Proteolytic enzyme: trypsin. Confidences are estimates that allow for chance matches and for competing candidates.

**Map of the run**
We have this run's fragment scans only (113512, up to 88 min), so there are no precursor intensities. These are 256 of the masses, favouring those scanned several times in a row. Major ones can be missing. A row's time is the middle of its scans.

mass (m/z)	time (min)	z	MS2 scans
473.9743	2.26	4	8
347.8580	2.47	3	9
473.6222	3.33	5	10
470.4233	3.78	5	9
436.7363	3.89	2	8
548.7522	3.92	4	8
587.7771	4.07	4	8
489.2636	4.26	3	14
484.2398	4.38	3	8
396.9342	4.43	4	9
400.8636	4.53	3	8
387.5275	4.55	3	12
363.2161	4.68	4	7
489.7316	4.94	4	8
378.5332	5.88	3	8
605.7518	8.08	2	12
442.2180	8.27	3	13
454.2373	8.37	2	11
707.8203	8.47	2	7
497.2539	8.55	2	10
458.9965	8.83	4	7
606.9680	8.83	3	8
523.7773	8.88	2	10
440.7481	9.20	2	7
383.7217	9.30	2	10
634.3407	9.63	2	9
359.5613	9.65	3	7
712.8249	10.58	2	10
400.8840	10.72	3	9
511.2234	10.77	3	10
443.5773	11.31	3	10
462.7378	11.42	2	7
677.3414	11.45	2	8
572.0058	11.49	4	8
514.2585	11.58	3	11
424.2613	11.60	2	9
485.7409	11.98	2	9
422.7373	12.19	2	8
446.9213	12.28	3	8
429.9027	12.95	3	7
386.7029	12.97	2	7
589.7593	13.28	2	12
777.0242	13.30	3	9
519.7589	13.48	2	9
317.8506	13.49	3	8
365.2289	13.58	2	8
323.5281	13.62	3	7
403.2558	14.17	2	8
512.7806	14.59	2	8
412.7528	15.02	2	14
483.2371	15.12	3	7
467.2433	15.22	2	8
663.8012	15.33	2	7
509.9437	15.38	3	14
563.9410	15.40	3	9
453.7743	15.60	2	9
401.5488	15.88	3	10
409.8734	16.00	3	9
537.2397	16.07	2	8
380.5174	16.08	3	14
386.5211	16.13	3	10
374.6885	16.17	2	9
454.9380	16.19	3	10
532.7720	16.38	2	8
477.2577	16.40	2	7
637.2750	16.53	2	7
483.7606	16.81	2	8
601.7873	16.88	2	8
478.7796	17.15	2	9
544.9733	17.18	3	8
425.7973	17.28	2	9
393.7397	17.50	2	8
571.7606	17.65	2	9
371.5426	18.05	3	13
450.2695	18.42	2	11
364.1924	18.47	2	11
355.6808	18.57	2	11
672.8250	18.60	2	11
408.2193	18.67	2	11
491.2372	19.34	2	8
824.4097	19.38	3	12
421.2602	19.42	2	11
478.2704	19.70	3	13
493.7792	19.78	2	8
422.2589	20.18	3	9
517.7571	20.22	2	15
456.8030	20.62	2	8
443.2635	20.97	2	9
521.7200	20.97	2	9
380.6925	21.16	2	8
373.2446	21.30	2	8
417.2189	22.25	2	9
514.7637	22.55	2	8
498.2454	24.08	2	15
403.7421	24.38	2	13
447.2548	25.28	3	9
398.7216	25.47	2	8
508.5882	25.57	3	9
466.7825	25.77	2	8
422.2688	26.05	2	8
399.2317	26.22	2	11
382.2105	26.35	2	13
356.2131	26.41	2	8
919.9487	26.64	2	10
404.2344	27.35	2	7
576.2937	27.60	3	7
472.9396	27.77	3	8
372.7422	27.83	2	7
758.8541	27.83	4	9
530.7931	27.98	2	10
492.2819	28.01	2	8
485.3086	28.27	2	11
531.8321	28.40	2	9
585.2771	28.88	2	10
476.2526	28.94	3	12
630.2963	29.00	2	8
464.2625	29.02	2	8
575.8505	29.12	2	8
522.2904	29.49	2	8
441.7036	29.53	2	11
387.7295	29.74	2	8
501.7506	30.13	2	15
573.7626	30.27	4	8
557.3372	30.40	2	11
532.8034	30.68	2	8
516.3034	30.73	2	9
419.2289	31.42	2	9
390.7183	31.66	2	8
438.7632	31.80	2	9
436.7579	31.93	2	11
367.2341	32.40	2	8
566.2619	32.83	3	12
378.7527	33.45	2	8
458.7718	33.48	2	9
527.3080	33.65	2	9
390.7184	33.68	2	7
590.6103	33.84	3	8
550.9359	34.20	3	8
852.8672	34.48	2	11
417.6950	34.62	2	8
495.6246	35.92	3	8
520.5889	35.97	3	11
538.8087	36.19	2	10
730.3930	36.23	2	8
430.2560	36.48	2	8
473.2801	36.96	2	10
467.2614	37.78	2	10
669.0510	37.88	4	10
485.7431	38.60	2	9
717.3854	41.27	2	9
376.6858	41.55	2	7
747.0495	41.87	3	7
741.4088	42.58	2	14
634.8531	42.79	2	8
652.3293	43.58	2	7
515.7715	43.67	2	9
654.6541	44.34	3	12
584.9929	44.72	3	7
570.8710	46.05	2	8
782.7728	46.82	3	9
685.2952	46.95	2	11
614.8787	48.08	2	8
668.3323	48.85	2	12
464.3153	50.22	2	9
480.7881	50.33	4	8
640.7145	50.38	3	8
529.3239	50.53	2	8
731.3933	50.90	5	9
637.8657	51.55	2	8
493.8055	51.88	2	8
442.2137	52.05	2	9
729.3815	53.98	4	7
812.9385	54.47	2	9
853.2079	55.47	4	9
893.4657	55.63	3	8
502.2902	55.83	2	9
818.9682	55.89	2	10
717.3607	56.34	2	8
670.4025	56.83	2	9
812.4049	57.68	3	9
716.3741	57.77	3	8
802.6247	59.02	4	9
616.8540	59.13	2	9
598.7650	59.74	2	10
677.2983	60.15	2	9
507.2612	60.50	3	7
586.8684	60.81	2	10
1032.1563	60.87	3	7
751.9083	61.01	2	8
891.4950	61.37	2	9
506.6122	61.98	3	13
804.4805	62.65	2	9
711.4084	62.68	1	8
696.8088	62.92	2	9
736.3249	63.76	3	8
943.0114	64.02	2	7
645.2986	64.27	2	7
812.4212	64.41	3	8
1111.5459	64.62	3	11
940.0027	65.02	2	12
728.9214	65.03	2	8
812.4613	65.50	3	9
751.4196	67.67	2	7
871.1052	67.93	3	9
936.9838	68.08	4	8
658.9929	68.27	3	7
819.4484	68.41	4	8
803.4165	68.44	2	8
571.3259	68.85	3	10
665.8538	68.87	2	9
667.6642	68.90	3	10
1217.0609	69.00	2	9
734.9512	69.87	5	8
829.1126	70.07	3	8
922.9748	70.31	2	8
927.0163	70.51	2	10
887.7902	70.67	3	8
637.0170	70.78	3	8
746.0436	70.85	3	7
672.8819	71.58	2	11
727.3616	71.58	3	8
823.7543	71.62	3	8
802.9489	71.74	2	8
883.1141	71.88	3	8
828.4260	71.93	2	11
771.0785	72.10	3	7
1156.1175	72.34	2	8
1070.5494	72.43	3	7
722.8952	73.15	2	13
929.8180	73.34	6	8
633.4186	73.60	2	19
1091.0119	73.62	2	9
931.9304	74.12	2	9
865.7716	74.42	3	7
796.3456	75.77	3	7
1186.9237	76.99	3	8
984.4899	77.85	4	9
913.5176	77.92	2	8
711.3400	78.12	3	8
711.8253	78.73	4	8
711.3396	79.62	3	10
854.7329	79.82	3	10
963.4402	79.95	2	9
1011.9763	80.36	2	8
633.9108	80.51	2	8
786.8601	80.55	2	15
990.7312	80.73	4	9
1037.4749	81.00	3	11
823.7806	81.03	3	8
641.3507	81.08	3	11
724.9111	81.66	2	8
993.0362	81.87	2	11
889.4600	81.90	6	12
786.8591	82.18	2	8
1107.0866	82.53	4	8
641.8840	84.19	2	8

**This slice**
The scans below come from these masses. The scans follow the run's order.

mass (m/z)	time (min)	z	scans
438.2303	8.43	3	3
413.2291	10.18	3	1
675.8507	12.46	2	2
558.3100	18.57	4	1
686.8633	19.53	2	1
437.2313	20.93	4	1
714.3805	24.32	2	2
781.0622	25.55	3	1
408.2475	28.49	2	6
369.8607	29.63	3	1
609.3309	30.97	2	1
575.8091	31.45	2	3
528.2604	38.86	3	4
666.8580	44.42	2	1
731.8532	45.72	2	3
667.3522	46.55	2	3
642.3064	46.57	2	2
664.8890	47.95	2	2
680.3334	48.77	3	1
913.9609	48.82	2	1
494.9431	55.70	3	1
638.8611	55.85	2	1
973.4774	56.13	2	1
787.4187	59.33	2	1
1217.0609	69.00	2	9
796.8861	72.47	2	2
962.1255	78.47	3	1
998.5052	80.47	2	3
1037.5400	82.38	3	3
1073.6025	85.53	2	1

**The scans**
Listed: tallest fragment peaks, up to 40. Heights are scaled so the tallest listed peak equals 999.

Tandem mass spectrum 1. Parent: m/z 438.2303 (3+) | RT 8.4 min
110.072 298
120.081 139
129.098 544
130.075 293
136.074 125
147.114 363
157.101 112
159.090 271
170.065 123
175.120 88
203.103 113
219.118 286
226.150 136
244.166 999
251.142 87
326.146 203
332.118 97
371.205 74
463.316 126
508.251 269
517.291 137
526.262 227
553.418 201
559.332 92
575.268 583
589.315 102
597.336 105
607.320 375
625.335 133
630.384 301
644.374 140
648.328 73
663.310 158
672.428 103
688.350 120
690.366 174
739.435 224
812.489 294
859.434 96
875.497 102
ID: STHLSVISEDPK
Match confidence: 99%
Annotated peaks:
y1 147.114
y2 244.166
y5 575.268
y6 688.350
b3 326.146
b5 526.262
b6 625.335
b5-H2O 508.251
b6-H2O 607.320
a6 597.336
immonium H 110.072

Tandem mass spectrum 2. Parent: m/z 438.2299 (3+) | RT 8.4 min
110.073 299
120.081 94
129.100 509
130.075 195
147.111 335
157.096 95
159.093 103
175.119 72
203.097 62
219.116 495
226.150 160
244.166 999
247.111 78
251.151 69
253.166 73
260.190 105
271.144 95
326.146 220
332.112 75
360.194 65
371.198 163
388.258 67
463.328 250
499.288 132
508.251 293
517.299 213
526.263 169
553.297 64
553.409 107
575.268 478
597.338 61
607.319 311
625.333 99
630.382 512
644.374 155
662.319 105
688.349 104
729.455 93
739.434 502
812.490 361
Same precursor as scan 1 and at about the same time. Recurring here: scan 1's b3, b5, b6, y1, y2, y5 and y6.
ID: STHLSVISEDPK
Match confidence: 99%
Annotated peaks:
y1 147.111
y2 244.166
y5 575.268
y6 688.349
b3 326.146
b5 526.263
b6 625.333
b5-H2O 508.251
b6-H2O 607.319
a6 597.338
internal SED 332.112
immonium H 110.073

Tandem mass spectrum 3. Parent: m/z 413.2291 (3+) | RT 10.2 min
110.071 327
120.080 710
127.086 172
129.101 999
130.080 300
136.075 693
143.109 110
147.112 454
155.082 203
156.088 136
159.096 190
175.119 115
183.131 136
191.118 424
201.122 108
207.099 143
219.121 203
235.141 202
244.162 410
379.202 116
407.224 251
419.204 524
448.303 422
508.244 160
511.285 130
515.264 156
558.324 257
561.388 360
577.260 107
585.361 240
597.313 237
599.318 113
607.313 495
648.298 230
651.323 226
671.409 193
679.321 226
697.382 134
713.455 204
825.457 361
ID: HKPILADWEK at M+1
Match confidence: 60%
Other possibilities: other (prob. 40%)
Annotated peaks:
y1 147.112
y4 577.260
y5 648.298
y1-H2O 129.101
prec-NH3 3+ 407.224
immonium H 110.071

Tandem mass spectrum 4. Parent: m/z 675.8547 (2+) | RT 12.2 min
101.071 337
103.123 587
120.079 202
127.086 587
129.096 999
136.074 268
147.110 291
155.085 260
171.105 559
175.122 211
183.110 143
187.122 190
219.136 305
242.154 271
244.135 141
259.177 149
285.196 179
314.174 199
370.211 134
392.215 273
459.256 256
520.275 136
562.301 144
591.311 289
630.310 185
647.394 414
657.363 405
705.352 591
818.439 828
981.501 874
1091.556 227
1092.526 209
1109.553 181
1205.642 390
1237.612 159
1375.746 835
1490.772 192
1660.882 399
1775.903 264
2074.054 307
ID: LGAQYLNAQTGSK
Match confidence: 99%
Annotated peaks:
y4 392.215
y5 520.275
y6 591.311
y7 705.352
y8 818.439
y9 981.501
y10 1109.553
y12 1237.612
b3 242.154
b4 370.211
y10-H2O 1091.556
y10-NH3 1092.526
immonium Q 101.071
immonium Y 136.074

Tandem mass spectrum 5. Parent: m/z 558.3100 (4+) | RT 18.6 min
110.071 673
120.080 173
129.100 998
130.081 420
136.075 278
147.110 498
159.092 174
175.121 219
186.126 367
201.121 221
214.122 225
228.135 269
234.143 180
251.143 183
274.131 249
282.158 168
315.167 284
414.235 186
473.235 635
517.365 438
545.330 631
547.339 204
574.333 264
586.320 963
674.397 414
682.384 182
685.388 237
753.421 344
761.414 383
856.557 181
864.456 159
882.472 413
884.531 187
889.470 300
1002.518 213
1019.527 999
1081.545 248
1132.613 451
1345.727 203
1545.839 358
ID: unassigned

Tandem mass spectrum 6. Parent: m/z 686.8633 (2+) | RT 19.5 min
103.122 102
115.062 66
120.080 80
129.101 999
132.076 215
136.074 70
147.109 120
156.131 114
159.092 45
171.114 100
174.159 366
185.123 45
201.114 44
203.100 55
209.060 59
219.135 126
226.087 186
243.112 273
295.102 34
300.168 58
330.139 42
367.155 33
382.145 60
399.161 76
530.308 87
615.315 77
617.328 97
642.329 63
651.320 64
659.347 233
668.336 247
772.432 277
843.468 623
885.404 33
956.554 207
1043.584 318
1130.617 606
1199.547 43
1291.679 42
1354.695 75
ID: NQSSLAIENQLR
Match confidence: 99%
Annotated peaks:
y4 530.308
y5 659.347
y6 772.432
y7 843.468
y8 956.554
y9 1043.584
y10 1130.617
b2 243.112
b3 330.139
b4-H2O 399.161

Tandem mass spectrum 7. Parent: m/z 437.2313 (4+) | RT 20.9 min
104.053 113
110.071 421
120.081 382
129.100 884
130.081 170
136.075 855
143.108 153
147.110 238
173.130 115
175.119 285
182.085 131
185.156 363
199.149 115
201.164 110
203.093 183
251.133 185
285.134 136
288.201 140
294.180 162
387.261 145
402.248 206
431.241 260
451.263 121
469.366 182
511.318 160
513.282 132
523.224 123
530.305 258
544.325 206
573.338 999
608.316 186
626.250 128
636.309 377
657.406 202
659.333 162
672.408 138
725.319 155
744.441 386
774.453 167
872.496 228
ID: IVNHTTGDYSLIHFK at M+1
Match confidence: 90%
Annotated peaks:
y1 147.110
y2 294.180
y3 431.241
y4 544.325
y5 657.406
y6 744.441
internal SLIH 451.263
immonium H 110.071
immonium F 120.081
immonium Y 136.075

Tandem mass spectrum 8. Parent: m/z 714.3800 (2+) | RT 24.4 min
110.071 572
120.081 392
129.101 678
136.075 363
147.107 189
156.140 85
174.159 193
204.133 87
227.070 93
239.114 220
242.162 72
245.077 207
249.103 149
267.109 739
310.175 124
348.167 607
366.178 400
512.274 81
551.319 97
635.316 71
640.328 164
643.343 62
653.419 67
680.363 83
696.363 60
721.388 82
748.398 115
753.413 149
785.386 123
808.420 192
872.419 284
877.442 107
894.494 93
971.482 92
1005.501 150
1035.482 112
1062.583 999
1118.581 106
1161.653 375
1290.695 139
ID: HEVPATLEQLYK
Match confidence: 99%
Annotated peaks:
y2 310.175
y4 551.319
y5 680.363
y7 894.494
y9 1062.583
y10 1161.653
y11 1290.695
b2 267.109
b3 366.178
b6 635.316
b7 748.398
b8 877.442
b9 1005.501
b10 1118.581
b3-H2O 348.167
a2 239.114
internal PATLE 512.274
internal PATLEQ 640.328
immonium H 110.071
immonium Y 136.075

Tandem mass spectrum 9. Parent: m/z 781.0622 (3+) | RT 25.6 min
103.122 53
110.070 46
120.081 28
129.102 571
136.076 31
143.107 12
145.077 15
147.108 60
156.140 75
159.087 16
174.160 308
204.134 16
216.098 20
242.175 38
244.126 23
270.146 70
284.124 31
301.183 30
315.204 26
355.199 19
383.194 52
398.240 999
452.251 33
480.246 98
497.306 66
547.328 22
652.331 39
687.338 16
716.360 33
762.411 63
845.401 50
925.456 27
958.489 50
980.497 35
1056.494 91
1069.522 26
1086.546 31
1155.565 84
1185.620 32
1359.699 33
ID: KVFHPSDNMVVQIENADTPAK at M+1
Match confidence: 90%
Annotated peaks:
y3 315.204
y7 716.360
y8 845.401
y9 958.489
y10 1086.546
y11 1185.620
b8 925.456
b9 1056.494
b10 1155.565
y1-H2O 129.102
y4-H2O 398.240
y10-NH3 1069.522
internal TPA 270.146
immonium H 110.070
immonium F 120.081

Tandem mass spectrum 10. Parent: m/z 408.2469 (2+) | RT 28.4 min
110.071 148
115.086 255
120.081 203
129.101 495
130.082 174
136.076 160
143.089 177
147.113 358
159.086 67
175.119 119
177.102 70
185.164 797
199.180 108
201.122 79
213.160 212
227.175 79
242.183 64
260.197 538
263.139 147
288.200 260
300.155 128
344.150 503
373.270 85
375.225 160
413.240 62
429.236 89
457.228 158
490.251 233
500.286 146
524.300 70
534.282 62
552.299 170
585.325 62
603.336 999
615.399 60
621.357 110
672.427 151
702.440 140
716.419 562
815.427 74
ID: VLLDDLK
Match confidence: 99%
Annotated peaks:
y1 147.113
y2 260.197
y3 375.225
y4 490.251
y5 603.336
y6 716.419
b2 213.160
y1-H2O 129.101
y5-H2O 585.325
a2 185.164
internal LL-CO 199.180
internal LL 227.175
internal LLDD 457.228

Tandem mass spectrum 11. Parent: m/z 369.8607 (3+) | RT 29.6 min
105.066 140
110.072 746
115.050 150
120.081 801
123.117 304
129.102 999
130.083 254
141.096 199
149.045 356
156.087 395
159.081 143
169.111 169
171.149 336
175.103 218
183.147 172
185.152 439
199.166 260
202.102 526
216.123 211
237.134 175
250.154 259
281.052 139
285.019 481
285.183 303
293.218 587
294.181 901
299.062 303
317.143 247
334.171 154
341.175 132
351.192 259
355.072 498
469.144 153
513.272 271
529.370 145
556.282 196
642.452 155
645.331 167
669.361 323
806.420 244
ID: SNVHLFDFK at M+1
Match confidence: 99%
Annotated peaks:
y2 294.181
y4 556.282
y5 669.361
y6 806.420
y1-H2O 129.102
b6-NH3 2+ 341.175
immonium H 110.072
immonium F 120.081

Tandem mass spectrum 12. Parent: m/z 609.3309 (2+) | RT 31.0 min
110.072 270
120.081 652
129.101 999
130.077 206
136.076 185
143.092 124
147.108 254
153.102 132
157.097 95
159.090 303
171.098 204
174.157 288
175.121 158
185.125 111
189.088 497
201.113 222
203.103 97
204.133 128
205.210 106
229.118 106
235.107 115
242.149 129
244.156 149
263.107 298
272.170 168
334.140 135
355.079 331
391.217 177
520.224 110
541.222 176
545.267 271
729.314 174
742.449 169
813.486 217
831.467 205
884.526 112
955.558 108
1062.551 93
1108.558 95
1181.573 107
ID: FDAAAGIQLSPK
Match confidence: 85%
Other possibilities: other (prob. 15%)
Annotated peaks:
y7 742.449
y8 813.486
y9 884.526
y10 955.558
b2 263.107
b3 334.140
a2 235.107
internal AGI 242.149
immonium F 120.081

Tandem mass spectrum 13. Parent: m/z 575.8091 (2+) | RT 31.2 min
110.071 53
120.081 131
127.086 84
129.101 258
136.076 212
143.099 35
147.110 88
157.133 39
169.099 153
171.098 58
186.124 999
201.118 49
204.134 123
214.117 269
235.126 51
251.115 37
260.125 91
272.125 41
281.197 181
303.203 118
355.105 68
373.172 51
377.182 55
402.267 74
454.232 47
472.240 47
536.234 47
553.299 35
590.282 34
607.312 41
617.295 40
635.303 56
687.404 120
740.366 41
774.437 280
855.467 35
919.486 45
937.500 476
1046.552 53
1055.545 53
ID: NVYSLGDVVGK
Match confidence: 99%
Annotated peaks:
y2 204.134
y3 303.203
y7 687.404
y8 774.437
y9 937.500
b2 214.117
b3 377.182
y1-H2O 129.101
y9-H2O 919.486
b6-NH3 617.295
a2 186.124
internal GDV 272.125
internal SLGD 373.172
immonium Y 136.076

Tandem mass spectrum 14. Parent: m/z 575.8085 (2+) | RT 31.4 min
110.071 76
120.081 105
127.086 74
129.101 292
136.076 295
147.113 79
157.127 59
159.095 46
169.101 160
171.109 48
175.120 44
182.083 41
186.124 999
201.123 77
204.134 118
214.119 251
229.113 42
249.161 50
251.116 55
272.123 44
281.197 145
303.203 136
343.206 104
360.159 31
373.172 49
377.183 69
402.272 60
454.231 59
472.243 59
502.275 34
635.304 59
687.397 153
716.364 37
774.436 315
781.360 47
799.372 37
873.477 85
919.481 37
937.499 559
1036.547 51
The same precursor as scan 13 and at about the same time. The peaks in common include that scan's b2, b3, y2, y3, y7, y8 and y9.
ID: NVYSLGDVVGK
Match confidence: 99%
Annotated peaks:
y1 147.113
y2 204.134
y3 303.203
y4 402.272
y7 687.397
y8 774.436
y9 937.499
b2 214.119
b3 377.183
y1-H2O 129.101
y9-H2O 919.481
b3-NH3 360.159
a2 186.124
internal SL 201.123
internal GDV 272.123
internal SLGD 373.172
immonium Y 136.076

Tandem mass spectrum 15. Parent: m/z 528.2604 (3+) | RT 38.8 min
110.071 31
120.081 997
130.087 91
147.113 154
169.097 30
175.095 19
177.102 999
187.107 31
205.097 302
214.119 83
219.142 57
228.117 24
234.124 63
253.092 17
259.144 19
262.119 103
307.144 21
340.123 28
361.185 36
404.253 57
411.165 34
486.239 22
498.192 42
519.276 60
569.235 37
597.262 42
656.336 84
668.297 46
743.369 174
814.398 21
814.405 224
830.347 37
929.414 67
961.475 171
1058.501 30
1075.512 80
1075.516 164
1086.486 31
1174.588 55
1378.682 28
ID: GFGFVNFASHDSAVK
Match confidence: 99%
Annotated peaks:
y1 147.113
y4 404.253
y5 519.276
y6 656.336
y7 743.369
y8 814.405
y9 961.475
y10 1075.516
y11 1174.588
y13 1378.682
b2 205.097
b3 262.119
y1-NH3 130.087
a2 177.102
a3 234.124
internal VN 214.119
internal HD 253.092
internal SHD 340.123
internal FVN 361.185
internal ASHD 411.165
immonium H 110.071
immonium F 120.081

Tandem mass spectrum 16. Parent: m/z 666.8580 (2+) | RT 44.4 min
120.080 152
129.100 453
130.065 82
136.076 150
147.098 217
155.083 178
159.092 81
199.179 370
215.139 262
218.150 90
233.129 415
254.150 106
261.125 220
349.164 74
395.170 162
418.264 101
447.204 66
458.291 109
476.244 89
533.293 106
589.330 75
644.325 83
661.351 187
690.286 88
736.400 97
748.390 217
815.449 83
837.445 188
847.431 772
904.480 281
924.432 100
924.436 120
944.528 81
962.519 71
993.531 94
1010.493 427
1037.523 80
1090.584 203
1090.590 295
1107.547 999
ID: ELPGVTFLSNKQ
Match confidence: 90%
Annotated peaks:
y4 476.244
y5 589.330
y6 736.400
y7 837.445
y9 993.531
y10 1090.590
a2 215.139
immonium F 120.080
Looks chimeric with: LLPYWQDSIAK [z=2] - y2 218.150, y4 418.264, y5 533.293, y6 661.351, y7 847.431, y8 1010.493, y9 1107.547

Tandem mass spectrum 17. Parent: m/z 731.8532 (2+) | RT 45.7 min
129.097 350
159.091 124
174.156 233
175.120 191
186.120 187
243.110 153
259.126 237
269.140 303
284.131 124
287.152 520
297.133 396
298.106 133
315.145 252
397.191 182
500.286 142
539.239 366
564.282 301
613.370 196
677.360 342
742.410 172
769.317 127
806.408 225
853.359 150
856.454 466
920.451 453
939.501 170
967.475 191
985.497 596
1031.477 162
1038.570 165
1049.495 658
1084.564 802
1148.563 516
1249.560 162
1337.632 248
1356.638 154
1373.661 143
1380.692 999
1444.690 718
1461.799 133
ID: QWVENEIEM(ox)LR
Match confidence: 99%
Annotated peaks:
y1 175.120
y4 564.282
y5 677.360
y6 806.408
y7 920.451
y8 1049.495
y9 1148.563
b2 315.145
y4-CH4SO 500.286
y5-CH4SO 613.370
y6-CH4SO 742.410
y7-CH4SO 856.454
y8-CH4SO 985.497
y8-H2O 1031.477
y9-CH4SO 1084.564
b2-H2O 297.133
b3-NH3 397.191
b6-NH3 769.317
a2 287.152
immonium W 159.091

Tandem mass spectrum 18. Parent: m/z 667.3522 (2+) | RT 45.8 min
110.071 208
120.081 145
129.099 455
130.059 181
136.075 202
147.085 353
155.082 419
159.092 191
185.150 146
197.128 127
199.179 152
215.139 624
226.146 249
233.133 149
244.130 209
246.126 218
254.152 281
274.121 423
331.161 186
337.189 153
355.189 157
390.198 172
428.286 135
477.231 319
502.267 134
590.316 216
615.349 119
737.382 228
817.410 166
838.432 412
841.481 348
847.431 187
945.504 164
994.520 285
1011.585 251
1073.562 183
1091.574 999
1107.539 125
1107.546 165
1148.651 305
Against scan 16, the neutral mass is about 0.99 Da heavier. Shifted by that mass: that scan's y4 to 477.231, y5 to 590.316, y6 to 737.382, y7 to 838.432, y9 to 994.520.
ID: ELPGVTFLSNKQ(deam)
Match confidence: 80%
Other possibilities: ELPGVTFLSN(deam)KQ (prob. 20%)
Localization is not certain.
Annotated peaks, assuming the first:
y3 390.198
y4 477.231
y5 590.316
y6 737.382
y7 838.432
y9 994.520
y10 1091.574
y10-H2O 1073.562
a2 215.139
internal PGV 254.152
internal PGVTF 502.267
internal PGVTFL 615.349
immonium F 120.081

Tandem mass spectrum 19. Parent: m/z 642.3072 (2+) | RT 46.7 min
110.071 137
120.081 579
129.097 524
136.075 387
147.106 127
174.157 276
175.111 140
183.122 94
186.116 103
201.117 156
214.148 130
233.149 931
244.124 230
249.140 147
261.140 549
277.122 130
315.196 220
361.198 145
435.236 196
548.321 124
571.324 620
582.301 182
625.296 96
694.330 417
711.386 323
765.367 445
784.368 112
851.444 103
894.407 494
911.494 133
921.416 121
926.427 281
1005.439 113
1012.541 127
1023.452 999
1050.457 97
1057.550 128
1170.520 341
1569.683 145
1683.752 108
ID: IFEEAGFEWR
Match confidence: 99%
Annotated peaks:
y2 361.198
y5 694.330
y6 765.367
y7 894.407
y8 1023.452
y9 1170.520
y8-H2O 1005.439
immonium F 120.081

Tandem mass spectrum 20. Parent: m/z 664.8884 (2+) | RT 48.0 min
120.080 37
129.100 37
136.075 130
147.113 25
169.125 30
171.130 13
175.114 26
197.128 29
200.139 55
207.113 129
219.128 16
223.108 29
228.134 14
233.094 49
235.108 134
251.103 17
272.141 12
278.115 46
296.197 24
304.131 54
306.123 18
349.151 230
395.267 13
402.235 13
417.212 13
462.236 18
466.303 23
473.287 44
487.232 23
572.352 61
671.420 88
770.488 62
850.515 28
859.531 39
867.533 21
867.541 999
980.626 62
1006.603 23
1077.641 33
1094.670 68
ID: AYNLPVVVAINR
Match confidence: 99%
Annotated peaks:
y4 473.287
y5 572.352
y6 671.420
y7 770.488
y8 867.541
y9 980.626
y10 1094.670
b2 235.108
b3 349.151
b4 462.236
y8-NH3 850.515
y10-NH3 1077.641
a2 207.113
internal PV 197.128
internal NL-CO 200.139
internal NL 228.134
internal YN 278.115
internal PVV 296.197
internal PVVV 395.267
internal PVVVA 466.303
immonium Y 136.075

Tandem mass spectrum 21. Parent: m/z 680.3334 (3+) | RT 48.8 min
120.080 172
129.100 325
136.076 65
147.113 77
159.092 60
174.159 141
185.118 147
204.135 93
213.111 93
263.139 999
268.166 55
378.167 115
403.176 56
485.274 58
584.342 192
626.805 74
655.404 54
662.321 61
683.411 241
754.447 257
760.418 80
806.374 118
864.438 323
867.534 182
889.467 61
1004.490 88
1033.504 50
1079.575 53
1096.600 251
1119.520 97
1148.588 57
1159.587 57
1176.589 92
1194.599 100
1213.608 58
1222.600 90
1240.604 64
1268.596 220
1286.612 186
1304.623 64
ID: SKEWFQLDDEDTNLLGK at M+1
Match confidence: 90%
Annotated peaks:
y1 147.113
y2 204.135
y7 760.418
y8 889.467
y9 1004.490
y10 1119.520
b6 806.374
immonium F 120.080
immonium W 159.092

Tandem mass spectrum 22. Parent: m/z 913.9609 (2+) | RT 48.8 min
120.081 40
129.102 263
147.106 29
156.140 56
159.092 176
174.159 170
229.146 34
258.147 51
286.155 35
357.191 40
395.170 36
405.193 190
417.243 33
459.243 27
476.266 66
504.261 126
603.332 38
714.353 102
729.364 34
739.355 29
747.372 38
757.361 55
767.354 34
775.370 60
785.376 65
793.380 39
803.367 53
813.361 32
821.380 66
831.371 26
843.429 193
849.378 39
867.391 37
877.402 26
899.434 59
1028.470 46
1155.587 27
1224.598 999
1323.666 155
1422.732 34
ID: FAWVVPVENAPSGPSNR
Match confidence: 90%
Annotated peaks:
y7 714.353
y9 899.434
y10 1028.470
y12 1224.598
y13 1323.666
y14 1422.732
b3 405.193
b4 504.261
b5 603.332
a4 476.266
internal WV 286.155
internal AWV 357.191
immonium F 120.081
immonium W 159.092

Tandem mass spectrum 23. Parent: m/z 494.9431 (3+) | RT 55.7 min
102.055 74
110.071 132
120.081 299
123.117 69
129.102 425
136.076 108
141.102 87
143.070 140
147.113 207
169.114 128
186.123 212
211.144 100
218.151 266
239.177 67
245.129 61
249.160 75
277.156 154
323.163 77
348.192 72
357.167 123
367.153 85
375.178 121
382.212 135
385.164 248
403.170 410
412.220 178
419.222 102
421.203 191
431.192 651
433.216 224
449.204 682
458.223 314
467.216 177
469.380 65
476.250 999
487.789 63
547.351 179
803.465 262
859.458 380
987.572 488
ID: not identified

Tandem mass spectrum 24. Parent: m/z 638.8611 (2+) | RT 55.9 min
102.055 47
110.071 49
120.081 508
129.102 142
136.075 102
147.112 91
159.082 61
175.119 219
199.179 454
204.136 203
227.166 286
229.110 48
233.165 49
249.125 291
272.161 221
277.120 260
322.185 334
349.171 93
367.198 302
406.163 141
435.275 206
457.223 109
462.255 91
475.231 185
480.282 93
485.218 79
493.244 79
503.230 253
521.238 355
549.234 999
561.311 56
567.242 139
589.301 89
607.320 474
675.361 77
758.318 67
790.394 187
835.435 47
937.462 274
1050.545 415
ID: LILFDNVISDK
Match confidence: 99%
Annotated peaks:
y1 147.112
y3 349.171
y4 462.255
y6 675.361
y7 790.394
y8 937.462
y9 1050.545
y1-H2O 129.102
y5-H2O 2+ 272.161
a2 199.179
immonium F 120.081

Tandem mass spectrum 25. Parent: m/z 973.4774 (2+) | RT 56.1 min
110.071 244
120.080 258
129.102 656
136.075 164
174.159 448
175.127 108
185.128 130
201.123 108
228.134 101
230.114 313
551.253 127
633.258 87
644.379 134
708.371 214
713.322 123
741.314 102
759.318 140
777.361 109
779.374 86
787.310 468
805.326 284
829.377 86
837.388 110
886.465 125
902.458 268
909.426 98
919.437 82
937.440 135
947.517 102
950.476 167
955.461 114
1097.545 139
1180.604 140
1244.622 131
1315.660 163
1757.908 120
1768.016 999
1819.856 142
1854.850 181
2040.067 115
ID: ISTEGAAAFFGGQPM(ox)FLGK at M+1
Match confidence: 80%
Other possibilities: ISTEGAAAFFGGQP(ox)MFLGK at M+1 (prob. 10%)
Localization is not certain.
Annotated peaks, assuming the first:
y6 708.371
y9 950.476
y10 1097.545
y11 1244.622
y12 1315.660
b2 201.123
y1-H2O 129.102
y6-CH4SO 644.379
immonium F 120.080

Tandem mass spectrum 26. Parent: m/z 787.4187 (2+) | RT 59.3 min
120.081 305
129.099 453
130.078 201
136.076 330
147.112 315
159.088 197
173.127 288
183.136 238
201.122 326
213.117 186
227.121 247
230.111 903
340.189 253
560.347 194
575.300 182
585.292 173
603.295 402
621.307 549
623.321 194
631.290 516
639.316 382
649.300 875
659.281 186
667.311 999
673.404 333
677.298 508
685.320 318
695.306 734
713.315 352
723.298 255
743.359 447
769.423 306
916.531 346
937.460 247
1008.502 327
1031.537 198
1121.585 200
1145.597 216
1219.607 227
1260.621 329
ID: LSLDNDGWINSIVK
Match confidence: 99%
Annotated peaks:
y1 147.112
y5 560.347
y8 916.531
y9 1031.537
y10 1145.597
y11 1260.621
b2 201.122
a2 173.127
Looks chimeric with: IPELLASGMVDSLTK [z=2] - b3 340.189, y9 937.460, y10 1008.502, y11 1121.585

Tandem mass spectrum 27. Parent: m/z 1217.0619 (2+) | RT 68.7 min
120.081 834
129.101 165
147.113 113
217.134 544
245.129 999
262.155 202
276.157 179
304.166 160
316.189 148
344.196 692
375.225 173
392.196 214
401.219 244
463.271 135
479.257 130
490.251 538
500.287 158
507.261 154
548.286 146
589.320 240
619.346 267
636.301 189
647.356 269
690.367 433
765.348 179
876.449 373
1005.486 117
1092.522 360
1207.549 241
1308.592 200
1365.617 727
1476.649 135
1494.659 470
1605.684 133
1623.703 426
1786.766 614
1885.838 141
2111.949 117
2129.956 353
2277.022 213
ID: GVFPFVYEEGTDSEWTVDVEK
Match confidence: 99%
Annotated peaks:
y1 147.113
y2 276.157
y3 375.225
y4 490.251
y5 589.320
y6 690.367
y7 876.449
y8 1005.486
y9 1092.522
y10 1207.549
y11 1308.592
y12 1365.617
y13 1494.659
y14 1623.703
y15 1786.766
y16 1885.838
y18 2129.956
y19 2277.022
b3 304.166
b4 401.219
b5 548.286
b6 647.356
y13-H2O 1476.649
y14-H2O 1605.684
y18-H2O 2111.949
a2 129.101
internal FP-CO 217.134
internal FP 245.129
internal VFP 344.196
internal FPF 392.196
internal PFVY 507.261
internal PFVYE 636.301
internal PFVYEE 765.348
immonium F 120.081

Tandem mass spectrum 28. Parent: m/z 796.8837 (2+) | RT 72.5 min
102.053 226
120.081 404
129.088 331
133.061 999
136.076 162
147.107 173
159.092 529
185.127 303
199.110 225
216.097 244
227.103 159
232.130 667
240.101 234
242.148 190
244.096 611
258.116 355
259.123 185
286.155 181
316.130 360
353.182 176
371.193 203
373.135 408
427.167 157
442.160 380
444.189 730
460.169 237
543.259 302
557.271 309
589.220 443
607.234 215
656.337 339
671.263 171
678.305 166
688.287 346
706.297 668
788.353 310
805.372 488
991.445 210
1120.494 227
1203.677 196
ID: NEESFVVWEQIVN
Match confidence: 99%
Annotated peaks:
y1 133.061
y2 232.130
b2 244.096
b3 373.135
b4 460.169
b5 607.234
b6 706.297
b7 805.372
b8 991.445
b9 1120.494
b4-H2O 442.160
b5-H2O 589.220
b6-H2O 688.287
b7-NH3 788.353
a2 216.097
a6 678.305
internal QI 242.148
internal VW 286.155
internal WE 316.130
internal EQI-H2O 353.182
internal EQI 371.193
internal WEQ 444.189
internal VWEQ 543.259
internal WEQI 557.271
immonium F 120.081
immonium W 159.092

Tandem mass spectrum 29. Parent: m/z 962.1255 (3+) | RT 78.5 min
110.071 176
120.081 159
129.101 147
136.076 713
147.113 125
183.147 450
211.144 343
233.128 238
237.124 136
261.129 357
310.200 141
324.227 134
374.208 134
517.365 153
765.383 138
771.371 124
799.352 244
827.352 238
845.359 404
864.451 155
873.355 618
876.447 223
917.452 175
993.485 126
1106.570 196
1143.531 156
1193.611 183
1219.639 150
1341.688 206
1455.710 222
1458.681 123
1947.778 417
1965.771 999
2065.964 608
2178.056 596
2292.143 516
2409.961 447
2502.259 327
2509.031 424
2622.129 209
ID: VYLEHYTSILM(ox)TASLEELEEFYGK at M+3
Match confidence: 45%
Other possibilities: other (prob. 55%)
Annotated peaks:
y1 147.113
y9 1143.531
b8 993.485
b9 1106.570
b10 1219.639
immonium H 110.071
immonium F 120.081
immonium Y 136.076

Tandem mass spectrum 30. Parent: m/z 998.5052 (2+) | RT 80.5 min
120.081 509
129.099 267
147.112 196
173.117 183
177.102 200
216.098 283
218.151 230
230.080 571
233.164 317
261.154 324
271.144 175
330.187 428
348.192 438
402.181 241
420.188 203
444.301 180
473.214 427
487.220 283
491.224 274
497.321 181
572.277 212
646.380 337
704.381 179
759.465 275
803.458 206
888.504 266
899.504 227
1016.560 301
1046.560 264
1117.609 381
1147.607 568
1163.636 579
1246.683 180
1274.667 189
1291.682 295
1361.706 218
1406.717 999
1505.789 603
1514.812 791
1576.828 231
ID: GFNTAVDQFQELSDLLAK
Match confidence: 99%
Annotated peaks:
y1 147.112
y2 218.151
y6 646.380
y7 759.465
y8 888.504
y9 1016.560
y10 1163.636
y11 1291.682
y12 1406.717
y13 1505.789
y14 1576.828
b4 420.188
b5 491.224
y11-NH3 1274.667
b4-H2O 402.181
b5-H2O 473.214
b6-H2O 572.277
a2 177.102
internal NT 216.098
immonium F 120.081

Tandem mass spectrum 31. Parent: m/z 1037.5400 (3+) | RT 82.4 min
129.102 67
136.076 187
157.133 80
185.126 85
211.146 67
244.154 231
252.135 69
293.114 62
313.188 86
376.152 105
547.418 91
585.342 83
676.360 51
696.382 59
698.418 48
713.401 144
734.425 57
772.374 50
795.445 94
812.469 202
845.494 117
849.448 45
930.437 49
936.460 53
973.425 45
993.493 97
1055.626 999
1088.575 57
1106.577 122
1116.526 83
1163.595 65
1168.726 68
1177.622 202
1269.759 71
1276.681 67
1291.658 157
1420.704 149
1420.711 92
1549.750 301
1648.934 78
ID: AILDAIHDGSLANEEYETLPIFNLQVPK
Match confidence: 99%
Annotated peaks:
y6 698.418
y7 845.494
y9 1055.626
y10 1168.726
y11 1269.759
b2 185.126
b7 734.425
b8 849.448
b10 993.493
b11 1106.577
b12 1177.622
b13 1291.658
b14 1420.704
b15 1549.750
y1-H2O 129.102
b11-H2O 1088.575
a2 157.133
internal LP 211.146
internal EY 293.114
internal PIFNL 585.342
internal PIFNLQ 713.401
immonium Y 136.076

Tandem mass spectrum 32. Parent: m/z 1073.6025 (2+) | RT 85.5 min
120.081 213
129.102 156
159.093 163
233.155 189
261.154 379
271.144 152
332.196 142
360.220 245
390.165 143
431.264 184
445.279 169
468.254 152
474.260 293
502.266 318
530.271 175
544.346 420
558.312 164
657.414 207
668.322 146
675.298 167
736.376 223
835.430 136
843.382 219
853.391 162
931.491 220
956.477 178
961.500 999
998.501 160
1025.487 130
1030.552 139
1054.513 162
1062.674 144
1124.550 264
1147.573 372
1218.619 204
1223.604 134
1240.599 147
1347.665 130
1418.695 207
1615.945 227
ID: not identified

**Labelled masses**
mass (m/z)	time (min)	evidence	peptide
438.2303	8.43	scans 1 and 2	STHLSVISEDPK
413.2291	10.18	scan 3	HKPILADWEK at M+1 (uncertain)
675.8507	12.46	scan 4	LGAQYLNAQTGSK
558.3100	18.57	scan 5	unassigned
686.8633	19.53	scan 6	NQSSLAIENQLR
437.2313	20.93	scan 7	IVNHTTGDYSLIHFK at M+1
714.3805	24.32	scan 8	HEVPATLEQLYK
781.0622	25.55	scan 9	KVFHPSDNMVVQIENADTPAK at M+1
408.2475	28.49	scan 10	VLLDDLK
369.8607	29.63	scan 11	SNVHLFDFK at M+1
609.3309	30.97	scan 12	FDAAAGIQLSPK
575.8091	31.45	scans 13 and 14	NVYSLGDVVGK
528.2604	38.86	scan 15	GFGFVNFASHDSAVK
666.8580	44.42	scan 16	ELPGVTFLSNKQ
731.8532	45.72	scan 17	QWVENEIEM(ox)LR
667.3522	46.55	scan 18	ELPGVTFLSNKQ(deam) (site uncertain)
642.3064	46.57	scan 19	IFEEAGFEWR
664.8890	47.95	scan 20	AYNLPVVVAINR
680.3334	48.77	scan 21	SKEWFQLDDEDTNLLGK at M+1
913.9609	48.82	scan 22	FAWVVPVENAPSGPSNR
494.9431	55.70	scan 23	unassigned
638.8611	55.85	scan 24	LILFDNVISDK
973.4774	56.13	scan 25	ISTEGAAAFFGGQPM(ox)FLGK at M+1 (site uncertain)
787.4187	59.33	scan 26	LSLDNDGWINSIVK
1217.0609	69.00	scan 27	GVFPFVYEEGTDSEWTVDVEK
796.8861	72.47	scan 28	NEESFVVWEQIVN
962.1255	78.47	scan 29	VYLEHYTSILM(ox)TASLEELEEFYGK at M+3 (only a guess)
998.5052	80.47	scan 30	GFNTAVDQFQELSDLLAK
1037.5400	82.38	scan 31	AILDAIHDGSLANEEYETLPIFNLQVPK
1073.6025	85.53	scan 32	unassigned